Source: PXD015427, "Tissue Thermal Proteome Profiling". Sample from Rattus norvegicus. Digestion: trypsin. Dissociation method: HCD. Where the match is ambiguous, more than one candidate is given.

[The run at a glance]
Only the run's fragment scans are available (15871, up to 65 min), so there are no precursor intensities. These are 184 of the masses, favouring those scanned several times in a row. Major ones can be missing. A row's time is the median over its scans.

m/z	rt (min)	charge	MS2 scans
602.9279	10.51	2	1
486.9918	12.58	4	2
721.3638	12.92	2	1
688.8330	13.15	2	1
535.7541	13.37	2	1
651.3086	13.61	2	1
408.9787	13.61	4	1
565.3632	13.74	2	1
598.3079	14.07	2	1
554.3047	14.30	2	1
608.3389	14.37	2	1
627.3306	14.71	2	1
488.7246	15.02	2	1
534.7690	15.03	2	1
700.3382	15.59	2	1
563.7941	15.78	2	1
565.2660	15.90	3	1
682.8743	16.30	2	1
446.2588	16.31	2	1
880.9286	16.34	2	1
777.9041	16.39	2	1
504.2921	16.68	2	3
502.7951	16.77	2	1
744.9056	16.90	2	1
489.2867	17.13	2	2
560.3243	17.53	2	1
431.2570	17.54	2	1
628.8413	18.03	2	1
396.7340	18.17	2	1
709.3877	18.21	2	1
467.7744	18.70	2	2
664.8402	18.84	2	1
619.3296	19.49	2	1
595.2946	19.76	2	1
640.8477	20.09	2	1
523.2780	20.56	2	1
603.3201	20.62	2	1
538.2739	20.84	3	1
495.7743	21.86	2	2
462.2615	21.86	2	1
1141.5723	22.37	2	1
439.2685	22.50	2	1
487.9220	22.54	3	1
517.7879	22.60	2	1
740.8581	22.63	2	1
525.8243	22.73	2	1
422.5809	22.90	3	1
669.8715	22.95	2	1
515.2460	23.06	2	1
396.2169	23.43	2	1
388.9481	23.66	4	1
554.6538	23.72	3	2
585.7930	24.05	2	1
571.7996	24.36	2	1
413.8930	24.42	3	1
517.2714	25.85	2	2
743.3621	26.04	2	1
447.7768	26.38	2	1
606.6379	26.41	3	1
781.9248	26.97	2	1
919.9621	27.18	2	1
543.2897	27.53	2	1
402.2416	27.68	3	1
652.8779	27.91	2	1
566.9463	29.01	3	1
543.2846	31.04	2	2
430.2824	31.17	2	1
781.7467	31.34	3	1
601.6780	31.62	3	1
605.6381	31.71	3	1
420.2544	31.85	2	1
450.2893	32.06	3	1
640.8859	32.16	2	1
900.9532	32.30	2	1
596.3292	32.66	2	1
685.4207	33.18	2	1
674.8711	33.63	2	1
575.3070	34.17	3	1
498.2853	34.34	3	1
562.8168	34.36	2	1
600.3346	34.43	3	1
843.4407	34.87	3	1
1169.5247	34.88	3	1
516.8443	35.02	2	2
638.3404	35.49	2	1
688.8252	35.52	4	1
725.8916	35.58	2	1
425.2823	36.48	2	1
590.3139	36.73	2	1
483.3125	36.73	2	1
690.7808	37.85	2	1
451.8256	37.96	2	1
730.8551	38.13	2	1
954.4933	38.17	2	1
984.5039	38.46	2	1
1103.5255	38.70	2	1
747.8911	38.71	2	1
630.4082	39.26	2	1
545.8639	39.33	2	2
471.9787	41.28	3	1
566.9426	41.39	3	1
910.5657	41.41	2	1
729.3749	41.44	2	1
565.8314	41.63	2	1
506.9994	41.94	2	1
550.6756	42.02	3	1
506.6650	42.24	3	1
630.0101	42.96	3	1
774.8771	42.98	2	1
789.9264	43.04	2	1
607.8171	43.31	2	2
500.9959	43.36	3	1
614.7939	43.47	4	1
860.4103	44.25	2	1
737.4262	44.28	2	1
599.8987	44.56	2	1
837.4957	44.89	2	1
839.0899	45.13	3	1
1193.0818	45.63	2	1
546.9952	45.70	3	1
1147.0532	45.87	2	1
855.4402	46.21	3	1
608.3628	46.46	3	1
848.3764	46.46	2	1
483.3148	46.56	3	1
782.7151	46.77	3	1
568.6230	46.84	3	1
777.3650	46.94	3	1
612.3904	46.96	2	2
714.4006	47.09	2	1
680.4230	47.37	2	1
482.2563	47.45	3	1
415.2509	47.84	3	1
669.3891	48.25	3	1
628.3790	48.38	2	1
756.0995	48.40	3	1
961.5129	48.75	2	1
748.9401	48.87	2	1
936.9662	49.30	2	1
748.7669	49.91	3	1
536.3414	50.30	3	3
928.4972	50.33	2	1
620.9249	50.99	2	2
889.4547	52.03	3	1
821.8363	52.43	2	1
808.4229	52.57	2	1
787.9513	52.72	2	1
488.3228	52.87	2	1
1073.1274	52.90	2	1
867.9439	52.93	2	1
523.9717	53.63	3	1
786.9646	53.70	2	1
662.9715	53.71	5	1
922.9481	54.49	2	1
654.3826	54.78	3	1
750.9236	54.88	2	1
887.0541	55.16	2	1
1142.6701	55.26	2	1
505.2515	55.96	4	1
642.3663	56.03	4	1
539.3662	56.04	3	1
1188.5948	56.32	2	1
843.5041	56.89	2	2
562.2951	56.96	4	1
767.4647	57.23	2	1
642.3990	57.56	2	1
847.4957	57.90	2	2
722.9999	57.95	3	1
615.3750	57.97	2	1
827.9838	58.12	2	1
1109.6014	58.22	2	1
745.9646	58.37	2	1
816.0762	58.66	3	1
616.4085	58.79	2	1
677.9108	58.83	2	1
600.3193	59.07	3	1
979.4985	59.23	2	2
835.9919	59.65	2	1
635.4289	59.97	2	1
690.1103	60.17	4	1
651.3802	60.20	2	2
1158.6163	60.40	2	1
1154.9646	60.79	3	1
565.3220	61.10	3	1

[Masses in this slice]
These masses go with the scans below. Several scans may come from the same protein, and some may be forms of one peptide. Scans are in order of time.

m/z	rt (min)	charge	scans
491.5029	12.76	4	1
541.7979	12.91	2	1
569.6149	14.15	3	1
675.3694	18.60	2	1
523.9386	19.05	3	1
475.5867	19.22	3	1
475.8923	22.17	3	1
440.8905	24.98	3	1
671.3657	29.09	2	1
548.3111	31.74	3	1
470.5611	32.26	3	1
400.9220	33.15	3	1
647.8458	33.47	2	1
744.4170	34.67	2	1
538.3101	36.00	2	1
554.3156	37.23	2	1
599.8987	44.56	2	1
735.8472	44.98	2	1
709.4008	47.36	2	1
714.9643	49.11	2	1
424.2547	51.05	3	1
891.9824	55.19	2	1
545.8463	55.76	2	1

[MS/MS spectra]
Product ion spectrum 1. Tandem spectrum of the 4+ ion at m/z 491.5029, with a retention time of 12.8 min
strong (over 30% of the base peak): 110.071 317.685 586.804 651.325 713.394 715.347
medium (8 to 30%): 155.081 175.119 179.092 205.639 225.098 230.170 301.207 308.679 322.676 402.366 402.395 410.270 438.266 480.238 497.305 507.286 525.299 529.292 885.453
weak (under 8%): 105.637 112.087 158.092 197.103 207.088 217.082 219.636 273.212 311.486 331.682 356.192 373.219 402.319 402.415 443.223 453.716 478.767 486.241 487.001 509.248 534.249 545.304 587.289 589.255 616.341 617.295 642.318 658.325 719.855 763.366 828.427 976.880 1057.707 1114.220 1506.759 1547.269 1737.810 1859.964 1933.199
What each peak is:
110.071,Imm-H
112.087,Imm-R-NH3
158.092,y1-NH3
175.119,y1
197.103,HS-CO internal
207.088,HS-H2O internal
217.082,DT internal
219.636,b2²⁺
225.098,HS internal
230.170,whole tag
273.212,a1
301.207,b1
322.676,b4-H2O²⁺
331.682,b4²⁺
356.192,y3-NH3
373.219,y3
410.270,a2
438.266,b2
453.716,b6²⁺
478.767,y9²⁺
480.238,y13³⁺
487.001,prec-H2O⁴⁺
497.305,a3
507.286,b3-H2O
509.248,y14³⁺
525.299,b3
529.292,y10²⁺
545.304,y5
586.804,y11²⁺
616.341,y6
617.295,b9-NH3²⁺
642.318,y12-H2O²⁺
651.325,y12²⁺
713.394,y7
719.855,y13²⁺
763.366,y14²⁺
What it could be:
  [+229.1629]-AHSHEDTSRPAATPTR (high, 99%)
Protein: Signal-induced proliferation-associated protein 1 (Sipa1, Q6I7S1)

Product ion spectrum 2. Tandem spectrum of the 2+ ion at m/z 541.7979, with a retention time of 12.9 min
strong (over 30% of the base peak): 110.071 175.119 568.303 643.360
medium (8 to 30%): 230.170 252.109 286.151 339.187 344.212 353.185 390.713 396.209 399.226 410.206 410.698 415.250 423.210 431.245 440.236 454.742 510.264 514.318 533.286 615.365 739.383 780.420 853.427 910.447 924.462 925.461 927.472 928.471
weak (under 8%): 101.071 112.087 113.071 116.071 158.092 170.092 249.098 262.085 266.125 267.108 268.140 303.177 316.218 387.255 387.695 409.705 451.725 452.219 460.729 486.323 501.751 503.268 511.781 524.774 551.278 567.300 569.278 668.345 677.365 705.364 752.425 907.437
What each peak is:
101.071,Imm-Q
110.071,Imm-H
112.087,Imm-R-NH3
158.092,y1-NH3
175.119,y1
230.170,whole tag
249.098,EH-H2O internal
266.125,HQ internal
267.108,EH internal
286.151,y2-NH3
303.177,y2
316.218,a1
344.212,b1
387.255,a2
390.713,b5²⁺
415.250,b2
423.210,y3-NH3
440.236,y3
454.742,b6²⁺
486.323,a3
514.318,b3
533.286,prec-NH3²⁺
569.278,y4
615.365,a4
643.360,b4
668.345,y5
739.383,y6
752.425,a5
780.420,b5
What it could be:
  [+229.1629]-NAVEHQR (high, 99%)
Protein: Kinectin 1 (Ktn1, A0A8I6A4W2)

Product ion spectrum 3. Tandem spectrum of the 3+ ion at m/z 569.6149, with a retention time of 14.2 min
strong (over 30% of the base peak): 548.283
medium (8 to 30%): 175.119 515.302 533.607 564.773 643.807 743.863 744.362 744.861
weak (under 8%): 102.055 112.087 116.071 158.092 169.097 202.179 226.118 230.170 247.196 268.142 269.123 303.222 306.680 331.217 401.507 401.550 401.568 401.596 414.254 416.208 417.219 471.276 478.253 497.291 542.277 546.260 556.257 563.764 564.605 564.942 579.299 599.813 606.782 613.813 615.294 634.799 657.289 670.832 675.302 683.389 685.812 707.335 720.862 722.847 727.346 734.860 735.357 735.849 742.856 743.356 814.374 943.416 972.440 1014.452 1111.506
What each peak is:
102.055,Imm-E
112.087,Imm-R-NH3
158.092,y1-NH3
175.119,y1
230.170,whole tag
303.222,a1
331.217,b1
414.254,b2-CH4SO
416.208,y6²⁺
417.219,y3
478.253,b2
515.302,b3-CH4SO
546.260,y4
548.283,prec-CH4SO³⁺
556.257,y9-NH3²⁺
564.773,y9²⁺
579.299,b3
606.782,y10-NH3²⁺
615.294,y10²⁺
657.289,y5-H2O
675.302,y5
683.389,b5-CH4SO
814.374,y6-NH3
943.416,y7-NH3
1014.452,y8-NH3
1111.506,y9-NH3
What it could be:
  [+229.1629]-TM[+15.9949]TPAEREENQR (high, 99%)
Protein: Bromodomain PHD finger transcription factor (Bptf, A0A8I5ZVH2)

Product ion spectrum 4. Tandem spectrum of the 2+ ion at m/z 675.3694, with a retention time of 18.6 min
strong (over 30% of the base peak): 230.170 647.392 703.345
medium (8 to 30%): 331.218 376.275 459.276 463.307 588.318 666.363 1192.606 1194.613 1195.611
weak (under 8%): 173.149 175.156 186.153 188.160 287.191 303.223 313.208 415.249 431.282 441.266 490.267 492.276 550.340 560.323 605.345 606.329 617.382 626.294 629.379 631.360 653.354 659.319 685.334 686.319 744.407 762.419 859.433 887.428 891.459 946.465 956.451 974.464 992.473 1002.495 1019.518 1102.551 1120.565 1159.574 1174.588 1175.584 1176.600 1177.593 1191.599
What each peak is:
230.170,whole tag
303.223,a1
331.218,b1
376.275,y1
431.282,a2
441.266,b2-H2O
459.276,b2
463.307,y2
550.340,y3
560.323,a3
588.318,b3
629.379,y4-H2O
647.392,y4
666.363,prec-H2O²⁺
685.334,b4-H2O
686.319,b4-NH3
703.345,b4
744.407,y5-H2O
762.419,y5
859.433,a6
887.428,b6
891.459,y6
946.465,a7
956.451,b7-H2O
974.464,b7
1002.495,y7-NH3
1019.518,y7
What it could be:
  [+229.1629]-TQEDPSSK[+229.1629] (high, 99%)
Protein: Solute carrier family 35 member C1 (Slc35c1, A0ABK0LWH8)

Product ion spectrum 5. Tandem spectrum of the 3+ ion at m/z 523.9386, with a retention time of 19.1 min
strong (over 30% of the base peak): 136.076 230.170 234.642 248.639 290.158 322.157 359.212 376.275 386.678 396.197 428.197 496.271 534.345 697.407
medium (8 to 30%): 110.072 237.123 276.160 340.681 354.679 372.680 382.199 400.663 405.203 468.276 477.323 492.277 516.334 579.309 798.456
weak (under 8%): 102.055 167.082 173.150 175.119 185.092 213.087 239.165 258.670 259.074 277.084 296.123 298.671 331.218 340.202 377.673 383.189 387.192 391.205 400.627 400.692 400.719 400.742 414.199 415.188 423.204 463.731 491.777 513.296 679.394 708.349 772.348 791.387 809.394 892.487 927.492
What each peak is:
102.055,Imm-E
110.072,Imm-H
136.076,Imm-Y
230.170,whole tag
239.165,y2²⁺
248.639,b2²⁺
258.670,y3-H2O²⁺
259.074,M[+15.9949]E-H2O internal
277.084,M[+15.9949]E internal
322.157,b3²⁺
331.218,a1
340.202,y4-H2O²⁺
359.212,b1
376.275,y1
377.673,b4-H2O²⁺
386.678,b4²⁺
428.197,b5-H2O²⁺
468.276,a2
477.323,y2
496.271,b2
516.334,y3-H2O
534.345,y3
579.309,b3-CH4SO
679.394,y4-H2O
697.407,y4
708.349,b4-CH4SO
772.348,b4
798.456,y5
809.394,b5-CH4SO
927.492,y6
What it could be:
  [+229.1629]-EHM[+15.9949]ETYGTK[+229.1629] (high, 99%)
Protein: Sterol carrier protein 2 (Scp2, P11915)

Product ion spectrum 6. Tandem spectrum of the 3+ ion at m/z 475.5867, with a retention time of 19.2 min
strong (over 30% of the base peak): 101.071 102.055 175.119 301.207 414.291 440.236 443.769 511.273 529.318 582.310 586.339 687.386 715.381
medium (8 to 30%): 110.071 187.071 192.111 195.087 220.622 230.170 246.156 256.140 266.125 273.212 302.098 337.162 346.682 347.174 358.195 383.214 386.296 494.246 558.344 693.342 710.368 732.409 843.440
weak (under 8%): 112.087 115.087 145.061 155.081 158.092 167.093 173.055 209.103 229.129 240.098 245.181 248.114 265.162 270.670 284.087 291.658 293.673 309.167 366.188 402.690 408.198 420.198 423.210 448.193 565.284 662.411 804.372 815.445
What each peak is:
101.071,Imm-Q
102.055,Imm-E
110.071,Imm-H
112.087,Imm-R-NH3
145.061,N[+0.9840]G-CO internal
158.092,y1-NH3
167.093,GH-CO internal
173.055,N[+0.9840]G internal
175.119,y1
187.071,GE internal
192.111,y3²⁺
195.087,GH internal
209.103,HA internal
220.622,y4²⁺
229.129,y2-NH3
230.170,whole tag
246.156,y2
256.140,y5²⁺
266.125,AGH internal
273.212,a1
284.087,N[+0.9840]GE-H2O internal
291.658,y6²⁺
301.207,b1
302.098,N[+0.9840]GE internal
337.162,AAGH internal
347.174,y7-NH3²⁺
366.188,y3-NH3
383.214,y3
386.296,a2
414.291,b2
423.210,y4-NH3
440.236,y4
494.246,y5-NH3
511.273,y5
529.318,b3
558.344,a4
565.284,y6-NH3
582.310,y6
586.339,b4
687.386,a5
693.342,y7-NH3
710.368,y7
715.381,b5
815.445,a6
843.440,b6
What it could be:
  [+229.1629]-ALN[+0.9840]GEQAAGHAR (high, 99%)
Protein: Signal-induced proliferation-associated protein 1 (Sipa1, Q6I7S1)

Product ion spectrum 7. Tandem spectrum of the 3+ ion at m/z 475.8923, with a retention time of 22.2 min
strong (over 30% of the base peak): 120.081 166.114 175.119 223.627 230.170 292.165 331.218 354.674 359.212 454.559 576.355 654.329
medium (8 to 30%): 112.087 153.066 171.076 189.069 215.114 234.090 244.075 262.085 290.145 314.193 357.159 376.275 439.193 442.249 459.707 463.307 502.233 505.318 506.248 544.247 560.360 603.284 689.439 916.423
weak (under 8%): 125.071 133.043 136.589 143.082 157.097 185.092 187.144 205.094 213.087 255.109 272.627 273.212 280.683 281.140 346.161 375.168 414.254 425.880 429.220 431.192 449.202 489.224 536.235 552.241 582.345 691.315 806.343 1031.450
What each peak is:
112.087,Imm-R-NH3
120.081,Imm-F
166.114,y2²⁺
175.119,y1
185.092,PD-CO internal
213.087,PD internal
215.114,y3-NH3²⁺
223.627,y3²⁺
230.170,whole tag
272.627,y4-NH3²⁺
281.140,y4²⁺
314.193,y2-NH3
331.218,y2
346.161,y5-NH3²⁺
354.674,y5²⁺
359.212,b1
429.220,y3-NH3
442.249,b2-CH4SO
454.559,prec-CH4SO³⁺
506.248,b2
544.247,y4-NH3
654.329,b4-CH4SO
691.315,y5-NH3
806.343,y6-NH3
916.423,b6-CH4SO
1031.450,b7-CH4SO
What it could be:
  [+229.1629]-EM[+15.9949]PDFDDRR (high, 99%)
Protein: Dedicator of cytokinesis 2 (Dock2, A0A8I5ZRT6)

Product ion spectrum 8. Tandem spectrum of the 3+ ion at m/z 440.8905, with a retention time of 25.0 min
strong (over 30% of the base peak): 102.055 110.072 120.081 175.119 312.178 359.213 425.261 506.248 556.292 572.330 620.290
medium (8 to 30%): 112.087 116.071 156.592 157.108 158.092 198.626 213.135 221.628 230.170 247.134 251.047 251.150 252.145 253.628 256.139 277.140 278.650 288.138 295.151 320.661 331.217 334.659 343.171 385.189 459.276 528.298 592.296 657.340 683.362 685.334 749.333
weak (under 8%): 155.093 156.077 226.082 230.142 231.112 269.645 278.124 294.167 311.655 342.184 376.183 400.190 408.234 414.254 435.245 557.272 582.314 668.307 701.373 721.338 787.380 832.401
What each peak is:
102.055,Imm-E
110.072,Imm-H
112.087,Imm-R-NH3
120.081,Imm-F
156.592,y2²⁺
157.108,y1-H2O
158.092,y1-NH3
175.119,y1
213.135,y3²⁺
230.170,whole tag
251.150,IH internal
294.167,y2-H2O
295.151,y2-NH3
312.178,y2
331.217,a1
342.184,y5-H2O²⁺
359.213,b1
408.234,y3-NH3
425.261,y3
506.248,b2
556.292,b3-CH4SO
572.330,y4
592.296,a3
620.290,b3
683.362,y5-H2O
685.334,b4-CH4SO
701.373,y5
721.338,a4
749.333,b4
832.401,b5-CH4SO
What it could be:
  [+229.1629]-EM[+15.9949]NEFIHR (high, 99%)
Protein: PNN interacting serine and arginine rich protein (Pnisr, F1MAQ8)

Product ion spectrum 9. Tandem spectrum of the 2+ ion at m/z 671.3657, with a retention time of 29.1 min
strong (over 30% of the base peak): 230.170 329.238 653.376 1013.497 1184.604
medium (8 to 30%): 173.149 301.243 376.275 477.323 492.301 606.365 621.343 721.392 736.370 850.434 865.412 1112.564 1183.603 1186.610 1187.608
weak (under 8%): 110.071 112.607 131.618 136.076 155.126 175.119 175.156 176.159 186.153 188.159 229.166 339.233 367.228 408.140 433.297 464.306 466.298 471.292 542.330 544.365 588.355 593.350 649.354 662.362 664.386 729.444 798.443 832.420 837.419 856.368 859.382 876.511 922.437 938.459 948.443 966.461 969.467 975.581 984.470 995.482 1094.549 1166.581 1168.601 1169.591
What each peak is:
136.076,Imm-Y
230.170,whole tag
301.243,a1
329.238,b1
376.275,y1
408.140,YED internal
464.306,a2
477.323,y2
492.301,b2
588.355,y3-H2O
593.350,a3
606.365,y3
621.343,b3
662.362,prec-H2O²⁺
721.392,y4
736.370,b4
832.420,y5-H2O
837.419,a5
850.434,y5
865.412,b5
938.459,a6
948.443,b6-H2O
966.461,b6
995.482,y6-H2O
1013.497,y6
What it could be:
  [+229.1629]-VYEDETK[+229.1629] (high, 99%)
Protein: Paralemmin-1 (Palm, Q920Q0)

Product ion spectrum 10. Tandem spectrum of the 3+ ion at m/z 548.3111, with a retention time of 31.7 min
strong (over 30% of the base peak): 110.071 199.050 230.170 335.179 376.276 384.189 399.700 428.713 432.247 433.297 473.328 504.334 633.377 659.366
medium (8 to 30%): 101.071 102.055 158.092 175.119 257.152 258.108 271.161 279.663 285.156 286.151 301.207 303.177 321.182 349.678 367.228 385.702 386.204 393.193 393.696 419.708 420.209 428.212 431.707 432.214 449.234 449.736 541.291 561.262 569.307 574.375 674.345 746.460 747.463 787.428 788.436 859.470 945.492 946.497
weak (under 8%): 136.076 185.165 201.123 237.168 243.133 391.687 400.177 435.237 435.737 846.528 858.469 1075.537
What each peak is:
101.071,Imm-Q
102.055,Imm-E
110.071,Imm-H
230.170,whole tag
258.108,EAG internal
301.207,b1
335.179,b4²⁺
376.276,y1
399.700,b5²⁺
433.297,y2
449.234,b6²⁺
504.334,y3
541.291,b3
633.377,y4
746.460,y5
What it could be:
  [+229.1629]-ASH[+15.9949]QEVLEAGK[+229.1629] (medium, 75%)
Protein: Purine nucleoside phosphorylase (Pnp, P85973), if the peptide is right

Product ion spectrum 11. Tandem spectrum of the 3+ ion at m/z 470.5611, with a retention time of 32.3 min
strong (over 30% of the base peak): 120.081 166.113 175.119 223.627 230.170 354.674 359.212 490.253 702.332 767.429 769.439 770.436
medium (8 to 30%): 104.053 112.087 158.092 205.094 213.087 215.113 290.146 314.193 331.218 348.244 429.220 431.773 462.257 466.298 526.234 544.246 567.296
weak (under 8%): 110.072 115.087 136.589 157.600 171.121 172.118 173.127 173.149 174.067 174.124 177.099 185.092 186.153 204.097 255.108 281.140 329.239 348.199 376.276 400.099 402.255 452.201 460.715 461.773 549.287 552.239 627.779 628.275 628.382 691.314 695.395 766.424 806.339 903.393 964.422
Relative to scan 7, this peptide measures about 15.99 Da lighter. The peaks in common include that scan's b1, y1, y2, y2²⁺, y3²⁺, y4²⁺ and y5²⁺. Moved by the same mass: that scan's b2 to 490.253.
What each peak is:
104.053,Imm-M
112.087,Imm-R-NH3
120.081,Imm-F
157.600,y2-NH3²⁺
158.092,y1-NH3
166.113,y2²⁺
175.119,y1
185.092,PD-CO internal
213.087,PD internal
215.113,y3-NH3²⁺
223.627,y3²⁺
230.170,whole tag
281.140,y4²⁺
314.193,y2-NH3
331.218,y2
354.674,y5²⁺
359.212,b1
429.220,y3-NH3
452.201,y7-NH3²⁺
460.715,y7²⁺
462.257,a2
490.253,b2
526.234,y8²⁺
544.246,y4-NH3
691.314,y5-NH3
702.332,b4
806.339,y6-NH3
903.393,y7-NH3
964.422,b6
What it could be:
  [+229.1629]-EMPDFDDRR (high, 99%)
Protein: Dedicator of cytokinesis 2 (Dock2, A0A8I5ZRT6)

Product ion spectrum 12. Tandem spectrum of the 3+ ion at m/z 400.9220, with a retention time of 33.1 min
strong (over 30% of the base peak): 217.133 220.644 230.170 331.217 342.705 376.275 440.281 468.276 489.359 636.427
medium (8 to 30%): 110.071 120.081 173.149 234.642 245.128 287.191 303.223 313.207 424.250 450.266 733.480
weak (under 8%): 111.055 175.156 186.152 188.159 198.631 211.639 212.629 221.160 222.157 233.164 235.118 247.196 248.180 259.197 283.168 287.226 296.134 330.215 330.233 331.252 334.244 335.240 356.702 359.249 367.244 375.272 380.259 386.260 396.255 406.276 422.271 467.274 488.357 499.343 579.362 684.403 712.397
What each peak is:
230.170,whole tag
259.197,a1
287.191,b1
330.233,a2
359.249,y1-NH3
376.275,y1
422.271,y5²⁺
489.359,y2
684.403,a5
712.397,b5
What it could be:
  [+229.1629]-GAPWALK[+229.1629] (low, 45%)
Protein: Large ribosomal subunit protein eL31 (Rpl31l9, D3ZVF5), if the peptide is right

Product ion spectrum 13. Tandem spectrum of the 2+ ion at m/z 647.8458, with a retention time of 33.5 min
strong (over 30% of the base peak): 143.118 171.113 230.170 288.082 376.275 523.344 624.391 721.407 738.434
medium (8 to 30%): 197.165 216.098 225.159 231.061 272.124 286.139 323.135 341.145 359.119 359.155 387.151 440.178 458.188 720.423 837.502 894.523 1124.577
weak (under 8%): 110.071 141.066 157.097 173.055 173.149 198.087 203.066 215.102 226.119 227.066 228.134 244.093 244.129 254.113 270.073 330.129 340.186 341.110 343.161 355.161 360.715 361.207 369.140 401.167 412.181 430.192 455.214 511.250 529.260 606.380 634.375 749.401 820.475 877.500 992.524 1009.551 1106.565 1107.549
What each peak is:
143.118,a2
157.097,GV internal
171.113,b2
173.055,DG internal
198.087,NT-H2O internal
203.066,DD-CO internal
215.102,VD internal
216.098,NT internal
230.170,whole tag
231.061,DD internal
272.124,DGV internal
286.139,b3
288.082,DDG internal
330.129,VDD internal
376.275,y1
387.151,VDDG internal
401.167,b4
430.192,a5
440.178,b5-H2O
458.188,b5
523.344,y2
606.380,y3-H2O
624.391,y3
720.423,y4-H2O
721.407,y4-NH3
738.434,y4
820.475,y5-NH3
837.502,y5
877.500,y6-NH3
894.523,y6
992.524,y7-NH3
1009.551,y7
1106.565,y8-H2O
1107.549,y8-NH3
1124.577,y8
What it could be:
  AVDDGVNTFK[+229.1629] (high, 99%)
Protein: T-complex protein 1 subunit theta (Cct8, D4ACB8)

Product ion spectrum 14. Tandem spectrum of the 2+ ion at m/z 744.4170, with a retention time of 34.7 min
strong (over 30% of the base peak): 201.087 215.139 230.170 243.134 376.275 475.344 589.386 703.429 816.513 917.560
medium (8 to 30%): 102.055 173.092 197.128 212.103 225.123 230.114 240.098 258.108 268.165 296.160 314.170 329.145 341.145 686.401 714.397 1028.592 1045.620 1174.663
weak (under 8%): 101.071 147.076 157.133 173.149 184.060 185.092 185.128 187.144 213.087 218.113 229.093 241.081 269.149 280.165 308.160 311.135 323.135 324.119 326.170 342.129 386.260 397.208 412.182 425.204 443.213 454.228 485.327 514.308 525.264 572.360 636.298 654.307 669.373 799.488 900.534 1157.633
What each peak is:
101.071,Imm-Q
102.055,a1
157.133,LA-CO internal
173.092,AE-CO internal
185.128,LA internal
201.087,AE internal
212.103,QT-H2O internal
215.139,a2
225.123,b2-H2O
229.093,NN internal
230.114,QT internal
230.170,whole tag
240.098,EQ-H2O internal
243.134,b2
258.108,EQ internal
296.160,b3-H2O
311.135,AEQ-H2O internal
314.170,b3
329.145,AEQ internal
376.275,y1
425.204,b4-H2O
443.213,b4
475.344,y2
514.308,y7-H2O²⁺
572.360,y3-NH3
589.386,y3
654.307,b6-H2O
686.401,y4-NH3
703.429,y4
799.488,y5-NH3
816.513,y5
900.534,y6-NH3
917.560,y6
1028.592,y7-NH3
1045.620,y7
1157.633,y8-NH3
1174.663,y8
What it could be:
  ELAEQTLNNVK[+229.1629] (high, 99%)
Protein: ATP-dependent RNA helicase DDX1 (Ddx1, Q641Y8)

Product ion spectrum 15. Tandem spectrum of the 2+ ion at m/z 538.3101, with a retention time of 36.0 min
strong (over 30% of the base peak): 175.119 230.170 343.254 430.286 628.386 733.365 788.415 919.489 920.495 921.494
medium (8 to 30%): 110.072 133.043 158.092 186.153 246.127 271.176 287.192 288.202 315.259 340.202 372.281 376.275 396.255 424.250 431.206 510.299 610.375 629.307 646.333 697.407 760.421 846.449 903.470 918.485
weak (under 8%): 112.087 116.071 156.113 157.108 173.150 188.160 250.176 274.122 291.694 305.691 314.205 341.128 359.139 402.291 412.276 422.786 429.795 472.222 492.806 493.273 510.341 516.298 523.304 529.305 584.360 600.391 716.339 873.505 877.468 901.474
What each peak is:
112.087,Imm-R-NH3
133.043,Imm-C(cam)
157.108,y1-H2O
158.092,y1-NH3
175.119,y1
230.170,whole tag
271.176,y2-NH3
288.202,y2
315.259,a1
341.128,PTC[+57.0215]-H2O internal
343.254,b1
359.139,PTC[+57.0215] internal
402.291,a2
412.276,b2-H2O
430.286,b2
431.206,y3-NH3
472.222,PTC[+57.0215]L internal
529.305,prec-H2O²⁺
600.391,a4
610.375,b4-H2O
628.386,b4
629.307,y5-NH3
646.333,y5
716.339,y6-NH3
733.365,y6
760.421,a5
788.415,b5
What it could be:
  [+229.1629]-LSPTC[+57.0215]LR (high, 99%)
Protein: Signal-induced proliferation-associated protein 1 (Sipa1, Q6I7S1)

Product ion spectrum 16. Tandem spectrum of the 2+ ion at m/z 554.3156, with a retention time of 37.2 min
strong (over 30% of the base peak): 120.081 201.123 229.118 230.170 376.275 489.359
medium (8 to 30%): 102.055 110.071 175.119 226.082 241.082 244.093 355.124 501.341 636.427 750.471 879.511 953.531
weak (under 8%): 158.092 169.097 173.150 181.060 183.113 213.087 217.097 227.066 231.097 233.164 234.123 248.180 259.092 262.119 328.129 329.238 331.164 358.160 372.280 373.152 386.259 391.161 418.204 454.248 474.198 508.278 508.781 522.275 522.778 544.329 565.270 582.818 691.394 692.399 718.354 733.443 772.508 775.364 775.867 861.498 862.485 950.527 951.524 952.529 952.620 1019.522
What each peak is:
102.055,Imm-E
120.081,Imm-F
201.123,a2
226.082,EN-H2O internal
229.118,b2
230.170,whole tag
231.097,EE-CO internal
234.123,NF-CO internal
241.082,EE-H2O internal
244.093,EN internal
259.092,EE internal
262.119,NF internal
358.160,b3
373.152,ENF-H2O internal
376.275,y1
391.161,ENF internal
489.359,y2
636.427,y3
733.443,y4-NH3
750.471,y4
861.498,y5-H2O
862.485,y5-NH3
879.511,y5
What it could be:
  VEENFLK[+229.1629] (high, 98%)
Protein: PAT complex subunit CCDC47 (Ccdc47, Q5U2X6)

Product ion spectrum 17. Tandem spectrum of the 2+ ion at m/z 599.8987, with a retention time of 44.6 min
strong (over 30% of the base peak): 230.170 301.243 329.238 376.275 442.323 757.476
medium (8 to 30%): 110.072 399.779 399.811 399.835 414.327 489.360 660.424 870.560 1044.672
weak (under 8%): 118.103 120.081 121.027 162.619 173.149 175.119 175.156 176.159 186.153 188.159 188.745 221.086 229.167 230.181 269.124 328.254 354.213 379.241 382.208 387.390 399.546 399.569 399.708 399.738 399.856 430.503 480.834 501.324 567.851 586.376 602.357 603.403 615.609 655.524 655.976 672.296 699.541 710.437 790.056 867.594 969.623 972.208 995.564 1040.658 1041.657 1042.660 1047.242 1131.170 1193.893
What each peak is:
230.170,whole tag
269.124,PGN internal
301.243,a1
329.238,b1
376.275,y1
379.241,y5²⁺
382.208,IPGN internal
414.327,a2
442.323,b2
489.360,y2
586.376,y3-NH3
603.403,y3
660.424,y4
710.437,b5
757.476,y5
870.560,y6
What it could be:
  [+229.1629]-VIPGNIK[+229.1629] (fairly high, 90%)
Protein: Bromodomain PHD finger transcription factor (Bptf, A0A8I5ZVH2)

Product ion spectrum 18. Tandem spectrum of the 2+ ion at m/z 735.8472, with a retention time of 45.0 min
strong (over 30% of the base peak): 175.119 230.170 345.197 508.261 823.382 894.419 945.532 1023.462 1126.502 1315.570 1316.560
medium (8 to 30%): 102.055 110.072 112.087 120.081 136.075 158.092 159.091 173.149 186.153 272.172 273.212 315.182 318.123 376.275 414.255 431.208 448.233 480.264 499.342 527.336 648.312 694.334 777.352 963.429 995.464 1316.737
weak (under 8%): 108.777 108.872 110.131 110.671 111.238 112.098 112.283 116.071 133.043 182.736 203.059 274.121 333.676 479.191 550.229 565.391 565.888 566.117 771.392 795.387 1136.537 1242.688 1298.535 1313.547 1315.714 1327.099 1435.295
What each peak is:
102.055,Imm-E
112.087,Imm-R-NH3
133.043,Imm-C(cam)
136.075,Imm-Y
158.092,y1-NH3
159.091,Imm-W
175.119,y1
230.170,whole tag
274.121,LC[+57.0215] internal
318.123,y2-NH3
345.197,b1
431.208,y3-NH3
448.233,y3
479.191,YWE internal
480.264,a2
508.261,b2
550.229,YWEA internal
648.312,y5
694.334,b3
777.352,y6
795.387,a4
823.382,b4
894.419,b5
963.429,y7
995.464,a6
1023.462,b6
1126.502,y8
1136.537,b7
What it could be:
  [+229.1629]-DYWEAELC[+57.0215]R (high, 99%)
Protein: Bromodomain PHD finger transcription factor (Bptf, A0A8I5ZVH2)

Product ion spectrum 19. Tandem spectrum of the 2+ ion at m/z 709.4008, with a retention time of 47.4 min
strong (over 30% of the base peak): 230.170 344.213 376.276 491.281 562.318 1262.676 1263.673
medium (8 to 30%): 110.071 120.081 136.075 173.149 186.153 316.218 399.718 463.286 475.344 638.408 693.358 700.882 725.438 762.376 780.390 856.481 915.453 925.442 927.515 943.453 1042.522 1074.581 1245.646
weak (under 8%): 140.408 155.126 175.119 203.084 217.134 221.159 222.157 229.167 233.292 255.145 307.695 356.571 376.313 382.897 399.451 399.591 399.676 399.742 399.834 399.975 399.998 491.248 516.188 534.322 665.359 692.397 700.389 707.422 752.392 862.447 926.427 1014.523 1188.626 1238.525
What each peak is:
120.081,Imm-F
136.075,Imm-Y
203.084,AM internal
230.170,whole tag
316.218,a1
344.213,b1
376.276,y1
463.286,a2
475.344,y2
491.281,b2
534.322,a3
562.318,b3
638.408,y3
665.359,a4
693.358,b4
700.389,prec-H2O²⁺
700.882,prec-NH3²⁺
707.422,y4-H2O
725.438,y4
752.392,a5
762.376,b5-H2O
780.390,b5
856.481,y5
915.453,a6
925.442,b6-H2O
926.427,b6-NH3
927.515,y6
943.453,b6
1014.523,a7
1042.522,b7
1074.581,y7
What it could be:
  [+229.1629]-NFAMSYVK[+229.1629] (high, 99%)
Protein: Dedicator of cytokinesis 2 (Dock2, A0A8I5ZRT6)

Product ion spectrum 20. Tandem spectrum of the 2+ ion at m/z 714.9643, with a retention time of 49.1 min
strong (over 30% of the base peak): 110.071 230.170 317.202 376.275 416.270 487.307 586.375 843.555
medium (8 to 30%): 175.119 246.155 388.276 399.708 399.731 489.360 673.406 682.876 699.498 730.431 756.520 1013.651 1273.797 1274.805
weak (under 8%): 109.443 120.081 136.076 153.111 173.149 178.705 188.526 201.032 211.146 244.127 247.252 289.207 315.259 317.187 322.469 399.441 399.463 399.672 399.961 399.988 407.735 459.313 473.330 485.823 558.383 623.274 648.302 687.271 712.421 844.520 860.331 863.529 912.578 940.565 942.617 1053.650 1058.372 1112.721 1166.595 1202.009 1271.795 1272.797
What each peak is:
211.146,PL internal
230.170,whole tag
244.127,VSG internal
289.207,a1
317.202,b1
376.275,y1
388.276,a2
416.270,b2
459.313,a3
487.307,b3
489.360,y2
558.383,a4
586.375,b4
673.406,b5
699.498,y4
712.421,b6-H2O
730.431,b6
756.520,y5
843.555,y6
940.565,b8
942.617,y7
1013.651,y8
1053.650,b9
1112.721,y9
What it could be:
  [+229.1629]-SVAVSGPLLK[+229.1629] (high, 99%)
Protein: Patatin-like phospholipase domain-containing protein 7 (Pnpla7, Q5BK26)

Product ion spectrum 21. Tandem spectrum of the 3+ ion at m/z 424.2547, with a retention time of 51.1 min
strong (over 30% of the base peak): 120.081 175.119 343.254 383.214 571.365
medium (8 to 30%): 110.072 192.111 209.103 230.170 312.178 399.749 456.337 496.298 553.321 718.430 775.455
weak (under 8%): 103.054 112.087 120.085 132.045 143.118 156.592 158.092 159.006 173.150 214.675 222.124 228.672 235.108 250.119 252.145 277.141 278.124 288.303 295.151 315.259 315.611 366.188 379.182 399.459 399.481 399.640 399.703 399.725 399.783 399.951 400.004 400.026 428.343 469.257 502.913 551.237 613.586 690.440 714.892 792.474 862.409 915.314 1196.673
What each peak is:
110.072,Imm-H
112.087,Imm-R-NH3
120.081,Imm-F
156.592,y2²⁺
158.092,y1-NH3
175.119,y1
192.111,y3²⁺
209.103,AH internal
230.170,whole tag
295.151,y2-NH3
312.178,y2
315.259,a1
343.254,b1
366.188,y3-NH3
383.214,y3
428.343,a2
456.337,b2
496.298,y4
553.321,y5
571.365,b3
690.440,a4
718.430,b4
775.455,b5
What it could be:
  [+229.1629]-LIDFGIAHR (high, 99%)
Protein: Death-associated protein kinase 3 (Dapk3, O88764)

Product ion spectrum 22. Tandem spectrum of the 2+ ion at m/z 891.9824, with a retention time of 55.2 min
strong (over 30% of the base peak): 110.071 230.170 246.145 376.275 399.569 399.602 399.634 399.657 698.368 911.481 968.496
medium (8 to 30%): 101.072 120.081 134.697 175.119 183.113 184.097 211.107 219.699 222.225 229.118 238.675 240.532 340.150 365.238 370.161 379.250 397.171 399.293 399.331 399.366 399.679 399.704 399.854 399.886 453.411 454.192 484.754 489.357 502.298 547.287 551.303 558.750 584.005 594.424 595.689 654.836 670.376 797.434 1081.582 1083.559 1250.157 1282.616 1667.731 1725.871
What each peak is: no ion series assigned
What it could be: unassigned

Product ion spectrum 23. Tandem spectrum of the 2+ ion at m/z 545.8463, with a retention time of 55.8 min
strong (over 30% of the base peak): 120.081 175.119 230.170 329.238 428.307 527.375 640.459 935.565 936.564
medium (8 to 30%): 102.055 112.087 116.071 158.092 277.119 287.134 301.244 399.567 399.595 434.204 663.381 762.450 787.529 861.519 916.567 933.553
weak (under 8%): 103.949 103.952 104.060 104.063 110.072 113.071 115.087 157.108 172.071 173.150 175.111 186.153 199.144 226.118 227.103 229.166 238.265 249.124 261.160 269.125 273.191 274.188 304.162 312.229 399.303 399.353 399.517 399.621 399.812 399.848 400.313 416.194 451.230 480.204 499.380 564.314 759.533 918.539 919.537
What each peak is:
102.055,Imm-E
112.087,Imm-R-NH3
120.081,Imm-F
157.108,y1-H2O
158.092,y1-NH3
175.119,y1
199.144,VV internal
230.170,whole tag
249.124,FE-CO internal
261.160,LF internal
277.119,FE internal
287.134,y2-NH3
301.244,a1
304.162,y2
312.229,VVL internal
329.238,b1
400.313,a2
428.307,b2
434.204,y3-NH3
451.230,y3
499.380,a3
527.375,b3
564.314,y4
640.459,b4
663.381,y5
759.533,a5
762.450,y6
787.529,b5
916.567,b6
What it could be:
  [+229.1629]-VVVLFER (high, 99%)
Protein: Pre-mRNA-processing factor 39 (Prpf39, D4A5S9)

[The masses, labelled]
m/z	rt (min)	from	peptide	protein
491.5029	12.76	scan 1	[+229.1629]-AHSHEDTSRPAATPTR	Sipa1
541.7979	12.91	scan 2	[+229.1629]-NAVEHQR	Ktn1
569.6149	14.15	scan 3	[+229.1629]-TM[+15.9949]TPAEREENQR	Bptf
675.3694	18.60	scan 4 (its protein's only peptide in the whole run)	[+229.1629]-TQEDPSSK[+229.1629]	Slc35c1 (rests on one peptide)
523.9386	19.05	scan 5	[+229.1629]-EHM[+15.9949]ETYGTK[+229.1629]	Scp2
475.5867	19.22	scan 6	[+229.1629]-ALN[+0.9840]GEQAAGHAR	Sipa1
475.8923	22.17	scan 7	[+229.1629]-EM[+15.9949]PDFDDRR	Dock2
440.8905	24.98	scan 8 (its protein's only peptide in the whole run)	[+229.1629]-EM[+15.9949]NEFIHR	Pnisr (rests on one peptide)
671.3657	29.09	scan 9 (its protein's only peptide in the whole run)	[+229.1629]-VYEDETK[+229.1629]	Palm (rests on one peptide)
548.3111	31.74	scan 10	[+229.1629]-ASH[+15.9949]QEVLEAGK[+229.1629] (uncertain)	Pnp, if the peptide is right
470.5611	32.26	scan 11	[+229.1629]-EMPDFDDRR	Dock2
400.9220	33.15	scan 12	[+229.1629]-GAPWALK[+229.1629] (only a guess)	Rpl31l9, if the peptide is right
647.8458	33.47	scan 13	AVDDGVNTFK[+229.1629]	Cct8
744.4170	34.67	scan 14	ELAEQTLNNVK[+229.1629]	Ddx1
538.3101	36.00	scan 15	[+229.1629]-LSPTC[+57.0215]LR	Sipa1
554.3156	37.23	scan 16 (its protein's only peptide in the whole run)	VEENFLK[+229.1629]	Ccdc47 (rests on one peptide)
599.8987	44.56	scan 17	[+229.1629]-VIPGNIK[+229.1629]	Bptf
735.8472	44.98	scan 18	[+229.1629]-DYWEAELC[+57.0215]R	Bptf
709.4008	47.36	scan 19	[+229.1629]-NFAMSYVK[+229.1629]	Dock2
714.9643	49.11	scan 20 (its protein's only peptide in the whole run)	[+229.1629]-SVAVSGPLLK[+229.1629]	Pnpla7 (rests on one peptide)
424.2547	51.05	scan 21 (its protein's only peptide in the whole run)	[+229.1629]-LIDFGIAHR	Dapk3 (rests on one peptide)
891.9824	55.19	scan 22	not assigned	-
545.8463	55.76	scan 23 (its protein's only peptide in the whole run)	[+229.1629]-VVVLFER	Prpf39 (rests on one peptide)

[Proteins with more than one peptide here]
- Scans 1, 6 and 15: 3 peptides of Signal-induced proliferation-associated protein 1 (Sipa1, Q6I7S1). These scans cover residues 70-85, 301-307 and 509-520 of its 1040 residues.
- Scans 3, 17 and 18: 3 peptides of Bromodomain PHD finger transcription factor (Bptf, A0A8I5ZVH2). These scans cover residues 520-528, 1584-1590 and 2685-2696 of its 3111 residues.
- Scans 7, 11 and 19: 2 peptides of Dedicator of cytokinesis 2 (Dock2, A0A8I5ZRT6). These scans cover residues 526-533 and 1621-1629 of its 1829 residues.